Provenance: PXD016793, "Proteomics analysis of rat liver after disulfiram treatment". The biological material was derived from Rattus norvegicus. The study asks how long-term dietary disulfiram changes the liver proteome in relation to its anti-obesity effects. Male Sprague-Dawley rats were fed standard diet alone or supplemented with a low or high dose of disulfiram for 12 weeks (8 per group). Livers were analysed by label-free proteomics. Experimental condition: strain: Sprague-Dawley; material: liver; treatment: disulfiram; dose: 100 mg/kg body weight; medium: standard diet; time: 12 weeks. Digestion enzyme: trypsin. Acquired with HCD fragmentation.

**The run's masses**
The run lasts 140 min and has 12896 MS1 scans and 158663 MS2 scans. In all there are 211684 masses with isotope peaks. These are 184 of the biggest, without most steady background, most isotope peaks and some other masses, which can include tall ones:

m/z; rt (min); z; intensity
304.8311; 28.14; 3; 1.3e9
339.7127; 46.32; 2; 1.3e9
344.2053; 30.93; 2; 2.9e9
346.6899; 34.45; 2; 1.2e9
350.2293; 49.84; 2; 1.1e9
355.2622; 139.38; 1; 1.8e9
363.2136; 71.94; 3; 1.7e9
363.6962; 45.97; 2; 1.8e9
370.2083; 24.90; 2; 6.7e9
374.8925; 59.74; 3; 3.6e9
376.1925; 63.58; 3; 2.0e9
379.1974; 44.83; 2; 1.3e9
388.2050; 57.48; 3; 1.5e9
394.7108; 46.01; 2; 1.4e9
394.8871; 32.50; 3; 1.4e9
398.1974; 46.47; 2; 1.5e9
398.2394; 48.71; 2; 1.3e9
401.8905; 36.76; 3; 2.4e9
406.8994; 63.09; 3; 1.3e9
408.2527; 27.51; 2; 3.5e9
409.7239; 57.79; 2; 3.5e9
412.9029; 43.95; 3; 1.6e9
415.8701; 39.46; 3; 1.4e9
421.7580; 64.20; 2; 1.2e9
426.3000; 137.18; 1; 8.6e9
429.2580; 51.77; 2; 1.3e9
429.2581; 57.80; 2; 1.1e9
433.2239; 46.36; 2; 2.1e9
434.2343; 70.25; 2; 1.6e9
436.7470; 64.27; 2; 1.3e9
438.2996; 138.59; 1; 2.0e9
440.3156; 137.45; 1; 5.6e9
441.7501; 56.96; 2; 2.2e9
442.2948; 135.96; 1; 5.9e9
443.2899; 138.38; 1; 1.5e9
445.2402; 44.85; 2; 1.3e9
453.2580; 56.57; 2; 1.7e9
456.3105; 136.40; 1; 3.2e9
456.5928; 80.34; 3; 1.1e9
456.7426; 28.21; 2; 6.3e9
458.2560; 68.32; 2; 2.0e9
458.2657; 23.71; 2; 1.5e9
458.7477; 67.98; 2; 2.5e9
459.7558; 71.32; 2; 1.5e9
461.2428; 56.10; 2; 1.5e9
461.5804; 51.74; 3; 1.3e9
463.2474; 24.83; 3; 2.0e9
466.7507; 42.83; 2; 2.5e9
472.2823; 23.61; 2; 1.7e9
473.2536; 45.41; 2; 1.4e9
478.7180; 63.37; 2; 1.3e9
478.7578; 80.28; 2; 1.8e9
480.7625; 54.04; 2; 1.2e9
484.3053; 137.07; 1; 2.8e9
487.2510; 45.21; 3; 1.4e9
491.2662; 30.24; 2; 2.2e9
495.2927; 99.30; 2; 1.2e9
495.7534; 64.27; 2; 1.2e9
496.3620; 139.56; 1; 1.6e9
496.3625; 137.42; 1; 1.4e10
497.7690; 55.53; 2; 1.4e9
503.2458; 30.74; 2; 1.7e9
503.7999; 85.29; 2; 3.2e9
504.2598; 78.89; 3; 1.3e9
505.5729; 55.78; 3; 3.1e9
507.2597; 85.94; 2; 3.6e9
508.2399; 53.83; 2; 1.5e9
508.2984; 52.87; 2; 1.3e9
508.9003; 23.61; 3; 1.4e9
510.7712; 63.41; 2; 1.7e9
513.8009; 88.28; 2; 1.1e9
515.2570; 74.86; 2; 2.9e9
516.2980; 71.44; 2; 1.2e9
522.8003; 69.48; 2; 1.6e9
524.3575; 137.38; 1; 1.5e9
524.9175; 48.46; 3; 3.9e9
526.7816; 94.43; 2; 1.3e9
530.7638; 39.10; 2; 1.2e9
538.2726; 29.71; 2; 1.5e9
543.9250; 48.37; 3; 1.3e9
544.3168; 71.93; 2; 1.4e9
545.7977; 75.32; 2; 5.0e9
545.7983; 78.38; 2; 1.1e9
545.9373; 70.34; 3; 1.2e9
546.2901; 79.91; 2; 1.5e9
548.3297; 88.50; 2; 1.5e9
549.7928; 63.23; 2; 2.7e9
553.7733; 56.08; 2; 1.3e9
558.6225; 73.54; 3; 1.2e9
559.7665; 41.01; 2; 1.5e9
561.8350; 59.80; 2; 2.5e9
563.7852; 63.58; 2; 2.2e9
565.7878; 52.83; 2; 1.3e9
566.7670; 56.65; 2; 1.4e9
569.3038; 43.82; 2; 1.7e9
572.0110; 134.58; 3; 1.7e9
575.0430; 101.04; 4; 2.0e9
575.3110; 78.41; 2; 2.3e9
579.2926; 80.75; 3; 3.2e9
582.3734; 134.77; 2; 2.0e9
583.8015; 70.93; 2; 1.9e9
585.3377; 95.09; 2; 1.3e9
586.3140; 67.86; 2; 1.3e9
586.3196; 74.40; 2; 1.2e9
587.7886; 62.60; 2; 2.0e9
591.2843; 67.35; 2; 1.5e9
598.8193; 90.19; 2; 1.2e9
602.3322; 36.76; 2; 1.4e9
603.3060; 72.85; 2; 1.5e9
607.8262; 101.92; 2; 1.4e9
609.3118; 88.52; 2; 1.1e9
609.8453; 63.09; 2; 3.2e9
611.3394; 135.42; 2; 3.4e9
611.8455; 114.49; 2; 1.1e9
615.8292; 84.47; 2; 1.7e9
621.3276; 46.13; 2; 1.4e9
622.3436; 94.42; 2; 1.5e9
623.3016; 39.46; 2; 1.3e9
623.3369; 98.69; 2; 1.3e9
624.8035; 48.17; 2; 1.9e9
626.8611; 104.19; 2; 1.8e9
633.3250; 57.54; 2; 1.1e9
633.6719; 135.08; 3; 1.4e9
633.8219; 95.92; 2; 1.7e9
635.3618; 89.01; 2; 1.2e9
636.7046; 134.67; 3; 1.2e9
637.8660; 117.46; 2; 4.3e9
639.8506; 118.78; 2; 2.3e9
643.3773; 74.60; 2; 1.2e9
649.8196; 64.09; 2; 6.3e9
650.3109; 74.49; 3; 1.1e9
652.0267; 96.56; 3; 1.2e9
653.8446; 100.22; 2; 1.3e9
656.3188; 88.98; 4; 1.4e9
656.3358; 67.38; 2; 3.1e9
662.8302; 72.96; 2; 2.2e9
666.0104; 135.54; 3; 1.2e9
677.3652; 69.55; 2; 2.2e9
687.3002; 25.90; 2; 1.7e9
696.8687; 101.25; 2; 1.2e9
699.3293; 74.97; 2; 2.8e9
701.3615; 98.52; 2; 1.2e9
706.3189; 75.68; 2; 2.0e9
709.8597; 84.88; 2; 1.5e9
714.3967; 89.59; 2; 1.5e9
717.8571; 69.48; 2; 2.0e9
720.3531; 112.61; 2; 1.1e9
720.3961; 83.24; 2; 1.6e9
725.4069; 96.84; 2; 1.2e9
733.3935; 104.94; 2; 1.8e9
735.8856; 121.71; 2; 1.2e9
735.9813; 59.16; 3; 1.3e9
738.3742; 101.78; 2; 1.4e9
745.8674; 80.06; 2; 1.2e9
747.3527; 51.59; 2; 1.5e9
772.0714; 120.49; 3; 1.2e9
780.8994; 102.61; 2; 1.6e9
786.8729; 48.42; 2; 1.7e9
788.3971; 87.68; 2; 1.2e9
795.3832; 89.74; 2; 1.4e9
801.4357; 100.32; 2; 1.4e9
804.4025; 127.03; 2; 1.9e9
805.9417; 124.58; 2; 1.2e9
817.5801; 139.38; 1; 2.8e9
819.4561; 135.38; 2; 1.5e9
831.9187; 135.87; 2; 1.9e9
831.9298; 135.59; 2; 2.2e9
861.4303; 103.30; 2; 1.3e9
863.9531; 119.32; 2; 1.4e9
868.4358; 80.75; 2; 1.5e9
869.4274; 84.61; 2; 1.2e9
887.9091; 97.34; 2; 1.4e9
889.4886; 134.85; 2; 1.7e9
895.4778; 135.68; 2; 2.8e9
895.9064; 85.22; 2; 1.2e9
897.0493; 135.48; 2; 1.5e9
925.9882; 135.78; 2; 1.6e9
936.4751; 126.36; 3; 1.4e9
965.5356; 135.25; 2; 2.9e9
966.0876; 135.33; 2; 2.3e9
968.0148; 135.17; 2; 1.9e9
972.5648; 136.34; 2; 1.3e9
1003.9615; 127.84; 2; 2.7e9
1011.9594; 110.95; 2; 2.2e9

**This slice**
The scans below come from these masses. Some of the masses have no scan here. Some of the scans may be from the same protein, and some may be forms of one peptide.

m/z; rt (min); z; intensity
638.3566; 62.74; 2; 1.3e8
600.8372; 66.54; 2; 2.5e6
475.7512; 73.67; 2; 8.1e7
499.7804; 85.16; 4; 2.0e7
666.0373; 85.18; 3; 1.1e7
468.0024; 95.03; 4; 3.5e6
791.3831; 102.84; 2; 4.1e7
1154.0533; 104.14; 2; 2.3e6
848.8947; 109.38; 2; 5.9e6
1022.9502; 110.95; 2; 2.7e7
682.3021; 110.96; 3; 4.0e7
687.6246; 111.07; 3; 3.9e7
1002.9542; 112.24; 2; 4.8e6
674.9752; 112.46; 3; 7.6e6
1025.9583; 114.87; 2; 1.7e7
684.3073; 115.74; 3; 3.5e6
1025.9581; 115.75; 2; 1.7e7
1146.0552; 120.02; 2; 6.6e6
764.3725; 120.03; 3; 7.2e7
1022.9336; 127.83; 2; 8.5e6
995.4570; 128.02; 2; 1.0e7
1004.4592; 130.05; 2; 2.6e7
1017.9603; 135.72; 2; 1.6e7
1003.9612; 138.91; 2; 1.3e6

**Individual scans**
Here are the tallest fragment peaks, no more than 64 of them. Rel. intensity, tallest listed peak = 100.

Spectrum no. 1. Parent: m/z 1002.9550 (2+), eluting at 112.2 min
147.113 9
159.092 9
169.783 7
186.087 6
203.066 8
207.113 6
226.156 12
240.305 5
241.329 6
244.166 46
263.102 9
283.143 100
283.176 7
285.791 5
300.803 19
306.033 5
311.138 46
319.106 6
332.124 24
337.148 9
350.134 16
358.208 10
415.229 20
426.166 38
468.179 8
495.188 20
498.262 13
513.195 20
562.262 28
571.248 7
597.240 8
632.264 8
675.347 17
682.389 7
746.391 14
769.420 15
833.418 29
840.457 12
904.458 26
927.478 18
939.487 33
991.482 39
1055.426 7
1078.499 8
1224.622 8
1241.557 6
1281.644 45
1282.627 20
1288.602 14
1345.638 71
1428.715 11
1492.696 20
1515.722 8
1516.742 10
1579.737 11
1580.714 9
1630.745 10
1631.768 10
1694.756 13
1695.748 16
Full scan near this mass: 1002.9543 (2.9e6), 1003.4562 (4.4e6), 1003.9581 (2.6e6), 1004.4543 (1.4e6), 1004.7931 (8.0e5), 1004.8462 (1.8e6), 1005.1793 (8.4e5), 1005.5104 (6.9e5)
Suggested sequence: YFDSFGD[-18.0106]LSSASAIM[+15.9949]GNPK (more likely than not) / YFDSFGDLS[-18.0106]SASAIM[+15.9949]GNPK (less likely)
Marked peaks under the best match: 147.11 is y1+, 203.07 is int DS, 226.16 is y2-H2O+, 244.17 is y2+, 263.10 is int FD, 283.14 is a2+, 311.14 is b2+, 319.11 is int M[+15.9949]GN, 332.12 is int FDS-H2O, 350.13 is int FDS, 358.21 is y3+, 415.23 is y4+, 426.17 is b3+, 495.19 is b4-H2O+, 513.20 is b4+, 562.26 is y5+, 675.35 is y6+, 682.39 is y7-CH4SO+, 746.39 is y7+, 769.42 is y8-CH4SO+, 833.42 is y8+, 840.46 is y9-CH4SO+, 904.46 is y9+, 991.48 is y10+, 1078.50 is y11+, 1224.62 is y13-CH4SO+, 1281.64 is y14-CH4SO+, 1288.60 is y13+, 1345.64 is y14+, 1428.72 is y15-CH4SO+, 1492.70 is y15+, 1579.74 is y16+, 1694.76 is y17+, 1695.75 is y17+ M+1

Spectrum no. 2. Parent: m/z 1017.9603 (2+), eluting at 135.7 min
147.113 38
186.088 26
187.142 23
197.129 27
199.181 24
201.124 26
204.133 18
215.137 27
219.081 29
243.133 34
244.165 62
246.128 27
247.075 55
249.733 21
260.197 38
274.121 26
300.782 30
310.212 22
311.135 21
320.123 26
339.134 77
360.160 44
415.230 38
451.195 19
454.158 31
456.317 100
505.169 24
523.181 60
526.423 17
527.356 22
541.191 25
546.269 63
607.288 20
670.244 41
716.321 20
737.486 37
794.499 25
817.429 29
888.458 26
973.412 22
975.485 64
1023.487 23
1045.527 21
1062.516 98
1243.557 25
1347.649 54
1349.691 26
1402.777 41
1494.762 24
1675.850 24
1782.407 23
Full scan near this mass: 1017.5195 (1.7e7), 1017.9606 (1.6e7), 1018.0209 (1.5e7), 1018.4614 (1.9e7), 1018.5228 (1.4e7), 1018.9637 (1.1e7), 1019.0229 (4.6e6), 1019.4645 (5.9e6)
Suggested sequence: [+27.9949]-YFDSFGDLSSASAIMGNPK (highly likely)
Marked peaks: 147.11 is y1+, 201.12 is int LS, 244.17 is y2+, 311.14 is a2+, 320.12 is int FGD, 339.13 is b2+, 415.23 is y4+, 454.16 is b3+, 523.18 is b4-H2O+, 541.19 is b4+, 546.27 is y5+, 670.24 is b5-H2O+, 817.43 is y8+, 888.46 is y9+, 975.49 is y10+, 1062.52 is y11+, 1347.65 is y14+

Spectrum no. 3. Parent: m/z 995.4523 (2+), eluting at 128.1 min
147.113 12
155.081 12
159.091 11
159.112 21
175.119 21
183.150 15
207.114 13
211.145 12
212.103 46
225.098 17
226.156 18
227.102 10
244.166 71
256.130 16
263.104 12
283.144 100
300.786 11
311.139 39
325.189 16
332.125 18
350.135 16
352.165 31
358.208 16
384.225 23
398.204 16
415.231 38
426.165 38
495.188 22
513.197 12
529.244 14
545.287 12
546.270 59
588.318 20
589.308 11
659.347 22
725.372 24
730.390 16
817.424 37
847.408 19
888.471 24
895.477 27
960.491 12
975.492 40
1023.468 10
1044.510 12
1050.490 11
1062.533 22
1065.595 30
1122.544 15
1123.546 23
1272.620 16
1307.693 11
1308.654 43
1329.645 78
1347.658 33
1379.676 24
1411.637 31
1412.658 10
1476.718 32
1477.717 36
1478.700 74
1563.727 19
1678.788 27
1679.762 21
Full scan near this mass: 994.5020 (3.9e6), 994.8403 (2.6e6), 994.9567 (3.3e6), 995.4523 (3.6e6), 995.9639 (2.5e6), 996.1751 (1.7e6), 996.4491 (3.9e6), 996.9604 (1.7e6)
Suggested sequence: unassigned

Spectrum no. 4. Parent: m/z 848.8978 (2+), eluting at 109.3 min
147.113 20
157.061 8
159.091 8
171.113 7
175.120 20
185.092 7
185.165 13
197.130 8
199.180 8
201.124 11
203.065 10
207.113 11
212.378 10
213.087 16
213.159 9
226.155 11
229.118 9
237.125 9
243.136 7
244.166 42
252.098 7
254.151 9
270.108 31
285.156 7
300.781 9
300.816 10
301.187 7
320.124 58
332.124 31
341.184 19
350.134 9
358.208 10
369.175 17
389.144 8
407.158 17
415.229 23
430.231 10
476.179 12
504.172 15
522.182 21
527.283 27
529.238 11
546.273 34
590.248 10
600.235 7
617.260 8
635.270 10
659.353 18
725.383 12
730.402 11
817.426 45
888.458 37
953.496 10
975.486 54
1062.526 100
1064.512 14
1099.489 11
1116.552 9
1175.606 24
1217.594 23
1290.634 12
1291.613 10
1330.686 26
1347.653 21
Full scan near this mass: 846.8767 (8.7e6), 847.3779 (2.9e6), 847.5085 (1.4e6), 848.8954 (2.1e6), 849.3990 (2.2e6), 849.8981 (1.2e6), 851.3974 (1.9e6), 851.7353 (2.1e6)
Relative to scan 2, this peptide measures about 338.12 Da lighter. Recurring here: that scan's y2+, y4+, y5+, y8+, y9+, y10+, y11+ and y14+. Shifted by that mass: scan 2's b4+ to 203.07 (b2+ here).
Suggested sequence: DSFGDLSSASAIMGNPK (almost certain)
Marked peaks: 147.11 is y1+, 201.12 is int LS, 203.07 is b2+, 226.16 is y2-H2O+, 229.12 is int DL, 244.17 is y2+, 320.12 is int FGD, 332.12 is b3-H2O+, 341.18 is y3-NH3+, 350.13 is b3+, 358.21 is y3+, 389.14 is b4-H2O+, 407.16 is b4+, 415.23 is y4+, 504.17 is b5-H2O+, 522.18 is b5+, 529.24 is y5-NH3+, 546.27 is y5+, 617.26 is b6-H2O+, 635.27 is b6+, 659.35 is y6+, 730.40 is y7+, 817.43 is y8+, 888.46 is y9+, 975.49 is y10+, 1062.53 is y11+, 1175.61 is y12+, 1290.63 is y13+, 1347.65 is y14+

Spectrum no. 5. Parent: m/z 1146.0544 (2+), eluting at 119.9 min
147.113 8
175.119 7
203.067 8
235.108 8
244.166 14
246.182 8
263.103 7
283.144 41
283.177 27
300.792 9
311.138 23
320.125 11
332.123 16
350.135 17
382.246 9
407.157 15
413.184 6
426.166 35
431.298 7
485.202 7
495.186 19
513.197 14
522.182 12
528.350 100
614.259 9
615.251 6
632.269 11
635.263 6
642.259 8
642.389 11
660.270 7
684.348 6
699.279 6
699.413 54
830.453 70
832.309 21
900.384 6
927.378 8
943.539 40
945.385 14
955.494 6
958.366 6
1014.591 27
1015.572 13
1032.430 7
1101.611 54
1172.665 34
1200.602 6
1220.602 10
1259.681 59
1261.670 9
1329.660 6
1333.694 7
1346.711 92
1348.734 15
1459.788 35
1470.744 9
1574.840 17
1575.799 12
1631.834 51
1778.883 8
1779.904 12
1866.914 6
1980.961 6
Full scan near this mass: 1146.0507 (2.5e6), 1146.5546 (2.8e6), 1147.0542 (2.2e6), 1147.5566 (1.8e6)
Suggested sequence: YFDSFGDLSSASAIMGNPK[+57.0215]VK (highly likely)
Marked peaks: 147.11 is y1+, 203.07 is int DS, 235.11 is int SF, 246.18 is y2+, 263.10 is int FD, 283.14 is a2+, 283.18 is int PK[+57.0215], 311.14 is b2+, 320.13 is int FGD, 332.12 is int FDS-H2O, 350.14 is int FDS, 382.25 is int PK[+57.0215]V, 407.16 is int DSFG, 426.17 is b3+, 431.30 is y3+, 485.20 is a4+, 495.19 is b4-H2O+, 513.20 is b4+, 528.35 is y4+, 632.27 is a5+, 642.26 is b5-H2O+, 642.39 is y5+, 660.27 is b5+, 699.28 is b6-H2O+, 699.41 is y6+, 830.45 is y7+, 832.31 is b7+, 927.38 is b8-H2O+, 943.54 is y8+, 945.39 is b8+, 1014.59 is y9+, 1032.43 is b9+, 1101.61 is y10+, 1172.67 is y11+, 1259.68 is y12+, 1329.66 is y13-NH3+, 1346.71 is y13+, 1459.79 is y14+, 1574.84 is y15+, 1631.83 is y16+, 1778.88 is y17+, 1980.96 is y19+

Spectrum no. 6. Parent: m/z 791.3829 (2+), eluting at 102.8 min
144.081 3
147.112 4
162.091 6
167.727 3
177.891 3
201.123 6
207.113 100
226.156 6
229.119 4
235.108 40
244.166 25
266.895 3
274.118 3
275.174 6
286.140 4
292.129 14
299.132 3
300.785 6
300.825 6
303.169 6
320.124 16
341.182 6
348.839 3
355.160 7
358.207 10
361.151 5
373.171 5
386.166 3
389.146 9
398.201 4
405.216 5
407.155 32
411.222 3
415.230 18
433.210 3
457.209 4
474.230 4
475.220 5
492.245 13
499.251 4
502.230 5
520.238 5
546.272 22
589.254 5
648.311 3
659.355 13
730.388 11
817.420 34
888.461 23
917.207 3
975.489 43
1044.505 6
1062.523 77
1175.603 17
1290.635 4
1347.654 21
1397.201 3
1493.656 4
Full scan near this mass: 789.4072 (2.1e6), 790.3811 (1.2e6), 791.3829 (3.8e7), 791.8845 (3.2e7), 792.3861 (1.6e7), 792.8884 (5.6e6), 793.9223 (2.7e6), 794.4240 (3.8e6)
Compared with scan 4, this peptide measures about 115.03 Da lighter. The peaks in common include that scan's y7+, y8+, y9+, y10+, y11+, y12+, y13+ and y14+. Moved by the same mass: scan 4's b3+ to 235.11 (b2+ here), b4+ to 292.13 (b3+ here), b5+ to 407.16 (b4+ here), b6+ to 520.24 (b5+ here).
Suggested sequence: SFGDLSSASAIMGNPK (almost certain)
Marked peaks: 147.11 is y1+, 201.12 is int LS, 207.11 is a2+, 226.16 is y2-H2O+, 229.12 is int DL, 235.11 is b2+, 244.17 is y2+, 274.12 is b3-H2O+, 286.14 is int GDL, 292.13 is b3+, 320.12 is int FGD, 341.18 is y3-NH3+, 358.21 is y3+, 373.17 is int GDLS, 389.15 is b4-H2O+, 398.20 is y4-NH3+, 407.16 is b4+, 415.23 is y4+, 433.21 is int FGDL, 492.25 is a5+, 502.23 is b5-H2O+, 520.24 is b5+, 546.27 is y5+, 589.25 is b6-H2O+, 659.36 is y6+, 730.39 is y7+, 817.42 is y8+, 888.46 is y9+, 975.49 is y10+, 1044.51 is y11-H2O+, 1062.52 is y11+, 1175.60 is y12+, 1290.64 is y13+, 1347.65 is y14+

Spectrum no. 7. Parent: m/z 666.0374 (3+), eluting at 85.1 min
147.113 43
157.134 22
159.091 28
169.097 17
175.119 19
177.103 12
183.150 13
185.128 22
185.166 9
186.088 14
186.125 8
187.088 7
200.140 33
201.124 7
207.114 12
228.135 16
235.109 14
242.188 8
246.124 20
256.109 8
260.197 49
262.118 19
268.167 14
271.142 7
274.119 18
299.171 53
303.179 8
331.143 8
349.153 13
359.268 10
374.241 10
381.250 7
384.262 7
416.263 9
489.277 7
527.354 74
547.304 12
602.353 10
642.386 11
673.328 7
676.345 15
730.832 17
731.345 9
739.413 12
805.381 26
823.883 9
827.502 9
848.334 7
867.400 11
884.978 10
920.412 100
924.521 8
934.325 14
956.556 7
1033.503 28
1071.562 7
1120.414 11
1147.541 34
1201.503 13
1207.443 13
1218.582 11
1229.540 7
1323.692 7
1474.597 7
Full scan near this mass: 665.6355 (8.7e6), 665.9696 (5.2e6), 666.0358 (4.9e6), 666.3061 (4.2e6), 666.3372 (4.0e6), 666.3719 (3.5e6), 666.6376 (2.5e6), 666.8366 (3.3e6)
Suggested sequence: [+57.0215]-KVINAFNDGLKHLDNLK (less likely) / K[+57.0215]VINAFNDGLKHLDNLK (less likely)
Marked peaks under the best match: 147.11 is y1+, 186.13 is b1+, 242.19 is y2-H2O+, 260.20 is y2+, 268.17 is b2-NH3+, 374.24 is y3+, 381.25 is b3-NH3+, 602.35 is y5+, 739.41 is y6+

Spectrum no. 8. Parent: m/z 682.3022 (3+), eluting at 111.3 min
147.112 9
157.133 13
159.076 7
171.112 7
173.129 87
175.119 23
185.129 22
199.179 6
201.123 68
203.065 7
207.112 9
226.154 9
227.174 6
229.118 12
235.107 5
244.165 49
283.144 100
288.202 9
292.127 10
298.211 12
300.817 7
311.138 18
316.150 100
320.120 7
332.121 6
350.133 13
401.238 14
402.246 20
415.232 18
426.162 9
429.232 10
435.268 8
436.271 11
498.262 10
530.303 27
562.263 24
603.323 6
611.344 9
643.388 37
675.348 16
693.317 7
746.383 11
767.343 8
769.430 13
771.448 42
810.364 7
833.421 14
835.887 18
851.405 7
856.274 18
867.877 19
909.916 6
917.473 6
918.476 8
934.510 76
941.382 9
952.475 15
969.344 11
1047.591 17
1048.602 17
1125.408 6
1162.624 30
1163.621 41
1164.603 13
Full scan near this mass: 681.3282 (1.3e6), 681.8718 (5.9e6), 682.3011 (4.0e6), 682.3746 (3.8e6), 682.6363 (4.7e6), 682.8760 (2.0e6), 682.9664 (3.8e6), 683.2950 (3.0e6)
Compared with scan 2, this peptide measures about 9.98 Da heavier. Shared peaks include scan 2's y1+, y2+ and y4+.
Suggested sequence: YFDSFGDLSSASAIM[+15.9949]GNPK with a sodium ion in place of a proton (+21.982 Da); the site is not settled (highly likely)
Marked peaks: 147.11 is y1+, 226.15 is y2-H2O+, 244.17 is y2+, 283.14 is a2+, 292.13 is int SFG, 311.14 is b2+, 332.12 is int FDS-H2O, 350.13 is int FDS, 415.23 is y4+, 426.16 is b3+, 498.26 is y5-CH4SO+, 562.26 is y5+, 611.34 is y6-CH4SO+, 675.35 is y6+, 693.32 is y14++, 746.38 is y7+, 810.36 is y16++, 833.42 is y8+, 835.89 is y17-CH4SO++, 867.88 is y17++

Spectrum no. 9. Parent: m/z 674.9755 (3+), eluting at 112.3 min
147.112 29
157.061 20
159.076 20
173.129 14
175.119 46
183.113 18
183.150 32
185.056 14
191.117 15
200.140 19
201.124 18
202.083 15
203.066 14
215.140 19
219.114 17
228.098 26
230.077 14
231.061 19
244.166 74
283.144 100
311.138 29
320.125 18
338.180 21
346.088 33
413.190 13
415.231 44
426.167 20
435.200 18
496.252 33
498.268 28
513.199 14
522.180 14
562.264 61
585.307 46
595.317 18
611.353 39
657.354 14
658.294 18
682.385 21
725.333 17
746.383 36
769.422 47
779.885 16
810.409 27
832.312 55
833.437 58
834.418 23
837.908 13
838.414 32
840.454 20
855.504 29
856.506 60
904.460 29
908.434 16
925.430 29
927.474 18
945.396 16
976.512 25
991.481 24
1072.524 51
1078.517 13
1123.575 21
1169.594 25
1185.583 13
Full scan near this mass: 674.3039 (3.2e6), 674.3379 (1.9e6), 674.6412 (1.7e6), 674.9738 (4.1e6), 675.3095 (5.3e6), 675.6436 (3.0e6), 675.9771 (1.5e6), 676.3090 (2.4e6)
Against scan 8, this peptide measures about 21.98 Da lighter. Shared peaks include that scan's b2+, b3+, y1+, y2+, y4+, y5+ and y7+.
Suggested sequence: YFDSFGDLSSASAIM[+15.9949]GNPK (almost certain)
Marked peaks: 147.11 is y1+, 244.17 is y2+, 283.14 is a2+, 311.14 is b2+, 320.13 is int FGD, 338.18 is y6++, 415.23 is y4+, 426.17 is b3+, 496.25 is y10++, 498.27 is y5-CH4SO+, 513.20 is b4+, 562.26 is y5+, 611.35 is y6-CH4SO+, 682.39 is y7-CH4SO+, 746.38 is y7+, 769.42 is y8-CH4SO+, 832.31 is b7+, 840.45 is y9-CH4SO+, 904.46 is y9+, 945.40 is b8+, 991.48 is y10+, 1078.52 is y11+
Further peaks fit a co-eluting peptide: AGHFPNTLLFDNTVGTYR, 3+, precursor 675.01. Ions: 175.12 is y1+, 413.19 is b4+, 595.32 is y5+, 725.33 is b7+, 810.41 is y7+, 838.41 is b8+, 925.43 is y8+, 1185.58 is y10+

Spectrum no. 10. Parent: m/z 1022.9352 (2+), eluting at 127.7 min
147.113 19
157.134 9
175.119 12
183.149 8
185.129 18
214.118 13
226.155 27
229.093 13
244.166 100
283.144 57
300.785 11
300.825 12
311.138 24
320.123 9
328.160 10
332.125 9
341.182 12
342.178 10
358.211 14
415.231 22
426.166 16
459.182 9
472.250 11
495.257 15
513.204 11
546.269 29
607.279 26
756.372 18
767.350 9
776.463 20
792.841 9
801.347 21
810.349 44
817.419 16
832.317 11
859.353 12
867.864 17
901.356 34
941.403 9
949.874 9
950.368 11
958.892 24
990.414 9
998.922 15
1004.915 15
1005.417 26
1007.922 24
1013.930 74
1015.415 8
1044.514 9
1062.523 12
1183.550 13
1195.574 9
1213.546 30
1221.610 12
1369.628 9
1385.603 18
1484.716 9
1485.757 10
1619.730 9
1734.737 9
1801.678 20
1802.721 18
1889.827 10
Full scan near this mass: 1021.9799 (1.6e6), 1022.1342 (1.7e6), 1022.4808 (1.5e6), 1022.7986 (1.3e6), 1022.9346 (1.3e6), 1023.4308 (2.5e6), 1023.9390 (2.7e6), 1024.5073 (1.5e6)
Suggested sequence: none found

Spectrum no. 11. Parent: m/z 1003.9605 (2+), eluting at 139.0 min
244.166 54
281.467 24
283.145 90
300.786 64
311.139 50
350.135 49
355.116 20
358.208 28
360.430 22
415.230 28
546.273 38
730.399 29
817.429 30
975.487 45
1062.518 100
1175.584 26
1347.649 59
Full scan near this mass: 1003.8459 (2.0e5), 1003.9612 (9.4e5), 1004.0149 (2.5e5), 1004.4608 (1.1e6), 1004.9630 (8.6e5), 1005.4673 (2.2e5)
Relative to scan 9, this peptide measures about 16.00 Da lighter. Recurring here: that scan's b2+, y2+ and y4+. Shifted by that mass: that scan's y5+ to 546.27, y7+ to 730.40, y10+ to 975.49, y11+ to 1062.52.
Suggested sequence: YFDSFGDLSSASAIMGNPK (almost certain)
Marked peaks: 244.17 is y2+, 283.15 is a2+, 311.14 is b2+, 350.14 is int FDS, 358.21 is y3+, 415.23 is y4+, 546.27 is y5+, 730.40 is y7+, 817.43 is y8+, 975.49 is y10+, 1062.52 is y11+, 1347.65 is y14+

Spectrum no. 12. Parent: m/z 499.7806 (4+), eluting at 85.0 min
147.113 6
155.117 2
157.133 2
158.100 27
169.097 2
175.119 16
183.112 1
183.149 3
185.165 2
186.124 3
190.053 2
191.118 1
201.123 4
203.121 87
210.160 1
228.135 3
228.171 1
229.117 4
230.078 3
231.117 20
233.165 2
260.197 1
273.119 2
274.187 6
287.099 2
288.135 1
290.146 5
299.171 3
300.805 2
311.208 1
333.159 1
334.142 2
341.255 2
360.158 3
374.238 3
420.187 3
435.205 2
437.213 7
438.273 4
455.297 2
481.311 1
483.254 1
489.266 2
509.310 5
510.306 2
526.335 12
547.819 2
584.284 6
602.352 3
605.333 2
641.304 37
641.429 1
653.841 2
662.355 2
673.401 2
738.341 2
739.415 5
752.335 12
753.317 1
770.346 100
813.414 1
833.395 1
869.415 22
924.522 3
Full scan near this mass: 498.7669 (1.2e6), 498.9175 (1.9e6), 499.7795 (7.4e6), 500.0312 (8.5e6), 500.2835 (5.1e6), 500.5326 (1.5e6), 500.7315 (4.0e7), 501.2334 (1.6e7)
Suggested sequence: KVINAFNDGLK[+57.0215]HLDNLK (less likely)
Marked peaks: 147.11 is y1+, 210.16 is b2-H2O+, 228.17 is b2+, 260.20 is y2+, 341.26 is b3+, 374.24 is y3+, 438.27 is b4-NH3+, 455.30 is b4+, 489.27 is y4+, 509.31 is b5-NH3+, 510.31 is y8-H2O++, 526.34 is b5+, 547.82 is y9++, 602.35 is y5+, 605.33 is y10++, 653.84 is y11-NH3++, 662.36 is y11++, 673.40 is b6+, 739.42 is y6+, 924.52 is y7+

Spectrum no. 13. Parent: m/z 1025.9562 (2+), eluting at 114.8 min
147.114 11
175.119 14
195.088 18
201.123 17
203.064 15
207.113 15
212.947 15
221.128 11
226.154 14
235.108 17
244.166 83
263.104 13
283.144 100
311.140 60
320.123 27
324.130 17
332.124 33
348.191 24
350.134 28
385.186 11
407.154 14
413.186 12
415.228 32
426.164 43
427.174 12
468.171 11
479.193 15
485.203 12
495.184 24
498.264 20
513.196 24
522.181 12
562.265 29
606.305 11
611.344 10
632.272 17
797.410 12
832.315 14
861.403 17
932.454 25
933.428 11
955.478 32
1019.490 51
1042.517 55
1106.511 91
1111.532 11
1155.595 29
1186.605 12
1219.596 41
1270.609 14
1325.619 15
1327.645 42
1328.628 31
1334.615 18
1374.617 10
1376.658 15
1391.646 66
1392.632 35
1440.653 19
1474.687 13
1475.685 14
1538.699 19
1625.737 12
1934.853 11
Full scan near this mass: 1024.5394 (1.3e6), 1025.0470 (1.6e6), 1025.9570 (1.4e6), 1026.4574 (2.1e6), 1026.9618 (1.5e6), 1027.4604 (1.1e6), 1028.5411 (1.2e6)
Against scan 2, the neutral mass is about 15.99 Da heavier. Recurring here: that scan's y1+, y2+ and y4+. Moved by the same mass: scan 2's y5+ to 562.27.
Suggested sequence: YFDSFGDLSSAS[+27.9949]AIM[+15.9949]GNPK (highly likely)
Marked peaks: 147.11 is y1+, 201.12 is int LS, 203.06 is int DS, 207.11 is int SF-CO, 226.15 is y2-H2O+, 235.11 is int SF, 244.17 is y2+, 263.10 is int FD, 283.14 is a2+, 311.14 is b2+, 320.12 is int FGD, 332.12 is int FDS-H2O, 350.13 is int FDS, 407.15 is int DSFG, 415.23 is y4+, 426.16 is b3+, 485.20 is a4+, 495.18 is b4-H2O+, 498.26 is y5-CH4SO+, 513.20 is b4+, 562.27 is y5+, 797.41 is y8-CH4SO+, 832.32 is b7+, 861.40 is y8+, 932.45 is y9+, 955.48 is y10-CH4SO+, 1019.49 is y10+, 1042.52 is y11-CH4SO+, 1106.51 is y11+, 1155.60 is y12-CH4SO+, 1219.60 is y12+, 1327.65 is y14-CH4SO+, 1334.62 is y13+, 1374.62 is y14-NH3+, 1391.65 is y14+, 1538.70 is y15+, 1625.74 is y16+

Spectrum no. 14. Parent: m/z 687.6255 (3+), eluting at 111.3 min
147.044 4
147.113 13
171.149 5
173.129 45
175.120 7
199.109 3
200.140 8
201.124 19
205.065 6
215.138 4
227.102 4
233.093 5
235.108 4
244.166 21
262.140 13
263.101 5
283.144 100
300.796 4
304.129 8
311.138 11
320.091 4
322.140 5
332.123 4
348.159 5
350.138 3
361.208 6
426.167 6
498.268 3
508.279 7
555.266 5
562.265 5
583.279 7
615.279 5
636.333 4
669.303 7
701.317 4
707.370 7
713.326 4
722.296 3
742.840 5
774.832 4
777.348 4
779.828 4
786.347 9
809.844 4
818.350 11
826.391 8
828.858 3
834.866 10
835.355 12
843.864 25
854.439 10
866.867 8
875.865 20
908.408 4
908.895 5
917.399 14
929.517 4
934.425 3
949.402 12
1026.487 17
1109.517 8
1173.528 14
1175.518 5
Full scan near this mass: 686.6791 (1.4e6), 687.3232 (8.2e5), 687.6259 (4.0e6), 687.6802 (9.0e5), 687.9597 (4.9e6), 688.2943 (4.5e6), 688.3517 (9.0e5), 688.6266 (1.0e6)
Suggested sequence: YFDSFGDLSSASAIM[+15.9949]GNPK and a potassium ion in place of a proton (+37.956 Da), position not fixed by the fragments (about even)
Marked peaks: 147.11 is y1+, 244.17 is y2+, 283.14 is a2+, 311.14 is b2+, 426.17 is b3+, 498.27 is y5-CH4SO+, 562.27 is y5+, 669.30 is y14-CH4SO++, 701.32 is y14++, 742.84 is y15-CH4SO++, 774.83 is y15++, 809.84 is y16-NH3++, 818.35 is y16++, 866.87 is y17-H2O++, 875.87 is y17++, 917.40 is y18-CH4SO++, 949.40 is y18++

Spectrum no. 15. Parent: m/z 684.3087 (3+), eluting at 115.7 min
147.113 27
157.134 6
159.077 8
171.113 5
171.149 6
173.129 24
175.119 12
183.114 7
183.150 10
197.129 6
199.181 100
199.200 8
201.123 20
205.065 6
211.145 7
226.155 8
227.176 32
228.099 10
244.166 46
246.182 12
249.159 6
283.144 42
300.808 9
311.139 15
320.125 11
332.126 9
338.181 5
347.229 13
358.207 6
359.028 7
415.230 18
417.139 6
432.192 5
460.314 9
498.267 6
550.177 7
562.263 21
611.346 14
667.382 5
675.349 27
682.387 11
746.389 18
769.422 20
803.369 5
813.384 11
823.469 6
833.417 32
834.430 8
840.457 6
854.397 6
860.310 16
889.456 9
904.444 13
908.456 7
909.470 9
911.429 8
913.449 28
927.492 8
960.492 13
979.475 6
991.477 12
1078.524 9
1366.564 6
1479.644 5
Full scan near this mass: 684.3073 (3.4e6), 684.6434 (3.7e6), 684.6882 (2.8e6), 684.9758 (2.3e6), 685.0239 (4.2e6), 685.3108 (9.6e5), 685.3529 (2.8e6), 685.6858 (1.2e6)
The same neutral mass as scan 13, at another charge. A modification may sit on another residue here, which would move the fragments between the two sites. Recurring here: that scan's b2+, y1+, y2+, y4+ and y5+.
Suggested sequence: YFDS[+27.9949]FGDLSSASAIM[+15.9949]GNPK (more likely than not) / [+27.9949]-YFDSFGDLSSASAIM[+15.9949]GNPK (less likely)
Marked peaks under the best match: 147.11 is y1+, 226.16 is y2-H2O+, 244.17 is y2+, 283.14 is a2+, 311.14 is b2+, 320.13 is int S[+27.9949]FG, 338.18 is y6++, 358.21 is y3+, 415.23 is y4+, 432.19 is int IM[+15.9949]GN, 498.27 is y5-CH4SO+, 562.26 is y5+, 675.35 is y6+, 682.39 is y7-CH4SO+, 746.39 is y7+, 769.42 is y8-CH4SO+, 813.38 is y16++, 833.42 is y8+, 840.46 is y9-CH4SO+, 860.31 is b7+, 904.44 is y9+, 927.49 is y10-CH4SO+, 991.48 is y10+, 1078.52 is y11+

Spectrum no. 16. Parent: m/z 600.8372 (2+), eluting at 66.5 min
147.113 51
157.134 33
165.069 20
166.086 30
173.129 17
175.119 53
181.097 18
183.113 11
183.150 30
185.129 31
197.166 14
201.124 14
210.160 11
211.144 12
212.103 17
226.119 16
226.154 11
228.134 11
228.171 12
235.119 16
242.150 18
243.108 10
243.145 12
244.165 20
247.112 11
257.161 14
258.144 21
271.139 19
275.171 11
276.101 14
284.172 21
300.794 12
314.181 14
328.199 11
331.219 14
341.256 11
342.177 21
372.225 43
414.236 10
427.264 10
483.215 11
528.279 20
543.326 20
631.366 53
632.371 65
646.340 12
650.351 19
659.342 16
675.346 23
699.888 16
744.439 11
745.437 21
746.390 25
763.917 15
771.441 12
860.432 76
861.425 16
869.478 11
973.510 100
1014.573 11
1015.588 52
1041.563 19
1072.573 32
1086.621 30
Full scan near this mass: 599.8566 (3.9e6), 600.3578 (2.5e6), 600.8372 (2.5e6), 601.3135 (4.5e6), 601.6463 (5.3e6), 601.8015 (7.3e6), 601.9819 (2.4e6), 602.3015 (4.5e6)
Suggested sequence: KVINAFND[-18.0106]GLK (highly likely)
Marked peaks: 147.11 is y1+, 210.16 is b2-H2O+, 211.14 is b2-NH3+, 228.17 is b2+, 328.20 is b6-H2O++, 341.26 is b3+, 414.24 is y4+, 528.28 is y5+, 675.35 is y6+, 746.39 is y7+, 860.43 is y8+, 973.51 is y9+, 1072.57 is y10+

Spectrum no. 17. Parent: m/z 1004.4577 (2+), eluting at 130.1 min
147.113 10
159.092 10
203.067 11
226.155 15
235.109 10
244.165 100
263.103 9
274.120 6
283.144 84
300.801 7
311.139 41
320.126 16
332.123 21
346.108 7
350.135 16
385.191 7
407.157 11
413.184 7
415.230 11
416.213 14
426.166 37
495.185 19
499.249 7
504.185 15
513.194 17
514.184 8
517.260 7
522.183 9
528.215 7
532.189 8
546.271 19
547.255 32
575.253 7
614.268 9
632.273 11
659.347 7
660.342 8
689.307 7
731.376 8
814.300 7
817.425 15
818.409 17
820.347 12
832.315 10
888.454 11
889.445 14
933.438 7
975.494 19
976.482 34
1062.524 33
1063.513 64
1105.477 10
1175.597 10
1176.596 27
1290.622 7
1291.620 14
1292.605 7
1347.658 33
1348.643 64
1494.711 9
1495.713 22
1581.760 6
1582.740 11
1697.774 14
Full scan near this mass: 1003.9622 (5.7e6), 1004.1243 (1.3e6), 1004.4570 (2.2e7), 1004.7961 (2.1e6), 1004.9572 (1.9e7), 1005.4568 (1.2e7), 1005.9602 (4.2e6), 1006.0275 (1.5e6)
Against scan 11, this peptide measures about 0.99 Da heavier. Recurring here: that scan's b2+ and y2+. Moved by the same mass: that scan's y5+ to 547.26, y7+ to 731.38, y8+ to 818.41, y10+ to 976.48, y11+ to 1063.51.
Suggested sequence: YFDSFGDLSSASAIMGN[+0.9840]PK (highly likely)
Marked peaks: 147.11 is y1+, 203.07 is int DS, 226.16 is y2-H2O+, 235.11 is int SF, 244.17 is y2+, 263.10 is int FD, 283.14 is a2+, 311.14 is b2+, 320.13 is int FGD, 332.12 is int FDS-H2O, 350.14 is int FDS, 407.16 is int DSFG, 416.21 is y4+, 426.17 is b3+, 495.19 is b4-H2O+, 513.19 is b4+, 547.26 is y5+, 660.34 is y6+, 731.38 is y7+, 814.30 is b7-H2O+, 818.41 is y8+, 832.32 is b7+, 889.45 is y9+, 976.48 is y10+, 1063.51 is y11+, 1176.60 is y12+, 1291.62 is y13+, 1348.64 is y14+, 1495.71 is y15+, 1582.74 is y16+, 1697.77 is y17+

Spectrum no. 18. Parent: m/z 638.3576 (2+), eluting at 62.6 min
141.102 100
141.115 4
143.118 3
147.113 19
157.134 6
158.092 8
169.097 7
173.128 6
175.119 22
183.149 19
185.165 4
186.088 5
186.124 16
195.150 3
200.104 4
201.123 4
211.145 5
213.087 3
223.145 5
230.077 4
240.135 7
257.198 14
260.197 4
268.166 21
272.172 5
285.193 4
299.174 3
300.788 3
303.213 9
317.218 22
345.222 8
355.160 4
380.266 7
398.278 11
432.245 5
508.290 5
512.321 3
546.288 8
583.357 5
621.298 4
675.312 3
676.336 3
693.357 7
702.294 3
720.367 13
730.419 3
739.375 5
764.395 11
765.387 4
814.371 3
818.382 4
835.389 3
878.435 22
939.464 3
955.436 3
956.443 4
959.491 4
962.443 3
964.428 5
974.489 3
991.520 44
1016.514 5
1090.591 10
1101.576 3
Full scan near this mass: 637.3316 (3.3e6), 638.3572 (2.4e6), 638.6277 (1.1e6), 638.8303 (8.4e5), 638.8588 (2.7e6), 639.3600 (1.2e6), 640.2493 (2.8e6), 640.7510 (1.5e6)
Suggested sequence: K[+57.0215]VINAFNDGLK (about even) / [+57.0215]-KVINAFNDGLK (about even)
Marked peaks under the best match: 147.11 is y1+, 158.09 is int NA-CO, 186.09 is int NA, 230.08 is int ND, 257.20 is a2+, 260.20 is y2+, 268.17 is b2-NH3+, 285.19 is b2+, 299.17 is int INA, 317.22 is y3+, 380.27 is b3-H2O+, 398.28 is b3+, 432.25 is y4+, 512.32 is b4+, 546.29 is y5+, 583.36 is b5+, 676.34 is y6-NH3+, 693.36 is y6+, 730.42 is b6+, 764.40 is y7+, 878.44 is y8+, 959.49 is b8+, 974.49 is y9-NH3+, 991.52 is y9+, 1016.51 is b9+, 1090.59 is y10+

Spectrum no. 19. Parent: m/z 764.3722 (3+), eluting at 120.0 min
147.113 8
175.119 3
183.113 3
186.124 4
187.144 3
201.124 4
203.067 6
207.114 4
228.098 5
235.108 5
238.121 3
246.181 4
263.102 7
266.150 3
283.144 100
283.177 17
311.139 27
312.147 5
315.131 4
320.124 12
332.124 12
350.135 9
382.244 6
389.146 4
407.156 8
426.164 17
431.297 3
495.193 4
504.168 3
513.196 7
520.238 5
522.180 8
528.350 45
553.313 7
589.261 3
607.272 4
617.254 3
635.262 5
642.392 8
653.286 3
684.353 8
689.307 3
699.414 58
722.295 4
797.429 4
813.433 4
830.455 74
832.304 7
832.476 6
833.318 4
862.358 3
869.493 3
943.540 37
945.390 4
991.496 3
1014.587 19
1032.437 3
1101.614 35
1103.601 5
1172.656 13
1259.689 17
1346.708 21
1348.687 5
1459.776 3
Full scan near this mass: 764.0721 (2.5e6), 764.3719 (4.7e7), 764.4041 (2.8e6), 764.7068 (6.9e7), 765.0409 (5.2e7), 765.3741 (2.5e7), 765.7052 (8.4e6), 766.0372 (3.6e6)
Same neutral mass as scan 5, in a different charge state and at about the same time. Shared peaks include that scan's y7+, y8+, y9+, y10+, y11+, y12+, y13+ and y14+.
Suggested sequence: YFDSFGDLSSASAIMGNPK[+57.0215]VK (highly likely)
Marked peaks: 147.11 is y1+, 183.11 is int LS-H2O, 201.12 is int LS, 203.07 is int DS, 207.11 is int SF-CO, 235.11 is int SF, 246.18 is y2+, 263.10 is int FD, 283.14 is a2+, 283.18 is int PK[+57.0215], 311.14 is b2+, 320.12 is int FGD, 332.12 is int FDS-H2O, 350.14 is int FDS, 382.24 is int PK[+57.0215]V, 407.16 is int DSFG, 426.16 is b3+, 431.30 is y3+, 495.19 is b4-H2O+, 513.20 is b4+, 528.35 is y4+, 642.39 is y5+, 699.41 is y6+, 813.43 is y7-NH3+, 830.46 is y7+, 832.30 is b7+, 943.54 is y8+, 945.39 is b8+, 1014.59 is y9+, 1032.44 is b9+, 1101.61 is y10+, 1172.66 is y11+, 1259.69 is y12+, 1346.71 is y13+, 1459.78 is y14+

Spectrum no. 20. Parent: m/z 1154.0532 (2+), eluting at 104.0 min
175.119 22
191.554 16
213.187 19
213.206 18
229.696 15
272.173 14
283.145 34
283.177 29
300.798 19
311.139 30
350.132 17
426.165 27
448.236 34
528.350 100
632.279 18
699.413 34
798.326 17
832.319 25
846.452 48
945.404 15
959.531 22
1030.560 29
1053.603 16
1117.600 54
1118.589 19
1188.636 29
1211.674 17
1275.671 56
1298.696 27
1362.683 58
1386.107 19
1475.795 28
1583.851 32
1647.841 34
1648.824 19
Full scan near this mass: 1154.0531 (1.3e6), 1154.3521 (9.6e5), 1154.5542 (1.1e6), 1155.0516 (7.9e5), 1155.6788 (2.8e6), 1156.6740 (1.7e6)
Relative to scan 19, the neutral mass is about 16.00 Da heavier. Shared peaks include scan 19's b2+, b3+, b7+, b8+, y4+ and y6+. Moved by the same mass: that scan's y7+ to 846.45, y8+ to 959.53, y10+ to 1117.60, y11+ to 1188.64, y12+ to 1275.67.
Suggested sequence: YFDSFGDLSSASAIM[+15.9949]GNPK[+57.0215]VK (more likely than not)
Marked peaks: 283.15 is a2+, 283.18 is int PK[+57.0215], 311.14 is b2+, 350.13 is int FDS, 426.17 is b3+, 528.35 is y4+, 699.41 is y6+, 832.32 is b7+, 846.45 is y7+, 945.40 is b8+, 959.53 is y8+, 1030.56 is y9+, 1053.60 is y10-CH4SO+, 1117.60 is y10+, 1188.64 is y11+, 1211.67 is y12-CH4SO+, 1275.67 is y12+, 1362.68 is y13+, 1475.80 is y14+, 1647.84 is y16+

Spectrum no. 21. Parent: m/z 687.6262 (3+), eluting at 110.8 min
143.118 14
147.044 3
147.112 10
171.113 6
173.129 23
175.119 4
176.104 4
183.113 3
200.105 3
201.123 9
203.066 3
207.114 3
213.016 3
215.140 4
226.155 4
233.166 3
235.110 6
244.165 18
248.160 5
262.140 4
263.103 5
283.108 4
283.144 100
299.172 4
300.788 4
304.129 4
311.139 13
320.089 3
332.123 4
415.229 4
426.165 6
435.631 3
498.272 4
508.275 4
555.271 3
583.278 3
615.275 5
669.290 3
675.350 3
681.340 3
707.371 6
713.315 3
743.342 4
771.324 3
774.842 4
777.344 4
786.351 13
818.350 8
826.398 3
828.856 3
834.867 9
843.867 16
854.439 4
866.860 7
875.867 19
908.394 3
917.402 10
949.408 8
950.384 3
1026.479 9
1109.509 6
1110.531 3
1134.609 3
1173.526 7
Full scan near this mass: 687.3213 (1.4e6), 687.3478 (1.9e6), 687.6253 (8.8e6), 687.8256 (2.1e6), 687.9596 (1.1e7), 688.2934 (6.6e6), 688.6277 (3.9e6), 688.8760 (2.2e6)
Suggested sequence: YFDSFGDLSSASAIM[+15.9949]GNPK with a calcium ion in place of two protons (+37.947 Da) (unlocalised) (about even)
Marked peaks: 147.11 is y1+, 173.13 is int LS-CO, 183.11 is int LS-H2O, 201.12 is int LS, 203.07 is int DS, 207.11 is int SF-CO, 226.16 is y2-H2O+, 235.11 is int SF, 244.17 is y2+, 263.10 is int FD, 283.14 is a2+, 311.14 is b2+, 415.23 is y4+, 426.17 is b3+, 675.35 is y6+, 774.84 is y15++, 786.35 is y16-CH4SO++, 818.35 is y16++, 843.87 is y17-CH4SO++, 866.86 is y17-H2O++, 875.87 is y17++, 917.40 is y18-CH4SO++, 949.41 is y18++

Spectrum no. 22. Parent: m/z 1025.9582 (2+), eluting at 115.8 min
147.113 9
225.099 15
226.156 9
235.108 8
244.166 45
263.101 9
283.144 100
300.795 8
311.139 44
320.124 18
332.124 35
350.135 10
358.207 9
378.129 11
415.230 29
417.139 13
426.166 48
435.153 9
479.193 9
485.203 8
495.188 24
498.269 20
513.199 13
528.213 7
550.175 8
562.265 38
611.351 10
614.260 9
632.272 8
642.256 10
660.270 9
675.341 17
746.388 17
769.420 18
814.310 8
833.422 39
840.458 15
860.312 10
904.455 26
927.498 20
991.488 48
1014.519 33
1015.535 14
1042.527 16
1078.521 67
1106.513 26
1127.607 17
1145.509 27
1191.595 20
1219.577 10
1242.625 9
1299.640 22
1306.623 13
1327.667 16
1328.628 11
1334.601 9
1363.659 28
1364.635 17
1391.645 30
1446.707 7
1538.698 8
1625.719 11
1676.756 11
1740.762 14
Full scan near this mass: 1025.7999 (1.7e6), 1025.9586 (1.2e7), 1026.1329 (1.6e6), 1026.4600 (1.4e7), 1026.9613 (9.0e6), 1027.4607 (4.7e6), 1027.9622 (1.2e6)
Suggested sequence: unknown

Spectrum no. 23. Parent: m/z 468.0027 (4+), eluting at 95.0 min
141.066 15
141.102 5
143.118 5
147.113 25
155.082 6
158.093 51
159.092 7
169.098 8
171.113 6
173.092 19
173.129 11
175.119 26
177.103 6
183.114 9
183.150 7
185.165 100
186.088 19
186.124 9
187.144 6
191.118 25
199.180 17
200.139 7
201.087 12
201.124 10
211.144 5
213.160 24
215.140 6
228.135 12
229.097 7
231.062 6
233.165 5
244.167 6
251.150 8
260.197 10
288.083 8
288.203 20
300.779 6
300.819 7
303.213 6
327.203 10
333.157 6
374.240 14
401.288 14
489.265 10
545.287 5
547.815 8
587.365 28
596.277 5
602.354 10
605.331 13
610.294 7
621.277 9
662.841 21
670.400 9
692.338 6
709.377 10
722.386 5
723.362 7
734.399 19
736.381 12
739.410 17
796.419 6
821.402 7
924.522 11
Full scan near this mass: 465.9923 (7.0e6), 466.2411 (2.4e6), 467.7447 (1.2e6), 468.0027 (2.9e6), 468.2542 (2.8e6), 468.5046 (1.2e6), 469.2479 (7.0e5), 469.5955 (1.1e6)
Suggested sequence: VINAFDDGLK[+57.0215]HLDNLK (more likely than not)
Marked peaks: 147.11 is y1+, 185.17 is a2+, 213.16 is b2+, 260.20 is y2+, 288.08 is int DDG, 327.20 is b3+, 333.16 is int NAF, 374.24 is y3+, 489.27 is y4+, 547.82 is y9++, 602.35 is y5+, 605.33 is y10++, 662.84 is y11++, 722.39 is y6-NH3+, 736.38 is y12++, 739.41 is y6+, 924.52 is y7+

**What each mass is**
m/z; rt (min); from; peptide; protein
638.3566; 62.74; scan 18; K[+57.0215]VINAFNDGLK (site uncertain); Hbb (or a close relative)
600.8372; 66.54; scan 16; KVINAFND[-18.0106]GLK; Hbb (or a close relative)
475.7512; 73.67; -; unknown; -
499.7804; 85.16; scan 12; KVINAFNDGLK[+57.0215]HLDNLK (only a guess); Hbb (or a close relative), if the peptide is right
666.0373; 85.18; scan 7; [+57.0215]-KVINAFNDGLKHLDNLK (only a guess); Hbb (or a close relative), if the peptide is right
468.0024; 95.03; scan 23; VINAFDDGLK[+57.0215]HLDNLK (uncertain); Hbb (or a close relative), if the peptide is right
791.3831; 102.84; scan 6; SFGDLSSASAIMGNPK; Hbb (or a close relative)
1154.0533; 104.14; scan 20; YFDSFGDLSSASAIM[+15.9949]GNPK[+57.0215]VK (uncertain); Hbb (or a close relative), if the peptide is right
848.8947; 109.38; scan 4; DSFGDLSSASAIMGNPK; Hbb (or a close relative)
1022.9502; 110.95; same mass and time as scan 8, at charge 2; YFDSFGDLSSASAIM[+15.9949]GNPK, carrying a sodium ion in place of a proton (+21.982 Da) at an undetermined site; Hbb (or a close relative)
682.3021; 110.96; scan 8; YFDSFGDLSSASAIM[+15.9949]GNPK and a sodium ion in place of a proton (+21.982 Da), position not fixed by the fragments; Hbb (or a close relative)
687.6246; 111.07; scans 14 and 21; YFDSFGDLSSASAIM[+15.9949]GNPK with a calcium ion in place of two protons (+37.947 Da) (unlocalised) (only a guess); Hbb (or a close relative), if the peptide is right
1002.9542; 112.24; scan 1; YFDSFGD[-18.0106]LSSASAIM[+15.9949]GNPK (site uncertain); Hbb (or a close relative)
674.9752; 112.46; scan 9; YFDSFGDLSSASAIM[+15.9949]GNPK; Hbb (or a close relative)
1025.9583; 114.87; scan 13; YFDSFGDLSSAS[+27.9949]AIM[+15.9949]GNPK; Hbb (or a close relative)
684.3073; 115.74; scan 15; YFDS[+27.9949]FGDLSSASAIM[+15.9949]GNPK (site uncertain); Hbb (or a close relative)
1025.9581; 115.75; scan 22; unknown; -
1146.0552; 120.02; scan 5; YFDSFGDLSSASAIMGNPK[+57.0215]VK; Hbb (or a close relative)
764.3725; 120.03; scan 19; YFDSFGDLSSASAIMGNPK[+57.0215]VK; Hbb (or a close relative)
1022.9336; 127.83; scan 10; unknown; -
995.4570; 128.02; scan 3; unknown; -
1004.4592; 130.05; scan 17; YFDSFGDLSSASAIMGN[+0.9840]PK; Hbb (or a close relative)
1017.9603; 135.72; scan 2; [+27.9949]-YFDSFGDLSSASAIMGNPK; Hbb (or a close relative)
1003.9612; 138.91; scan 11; YFDSFGDLSSASAIMGNPK; Hbb (or a close relative)

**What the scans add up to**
- Scans 1, 2, 4, 5, 6, 8, 9, 11, 13, 15, 16, 17, 18 and 19: 5 peptides of Hemoglobin subunit beta-1 (Hbb, P02091). These scans cover residues 42-62 and 67-77 of its 147 residues. 1 of the peptides could also come from a close relative. Scans 7, 12, 14, 20, 21 and 23 may belong here too.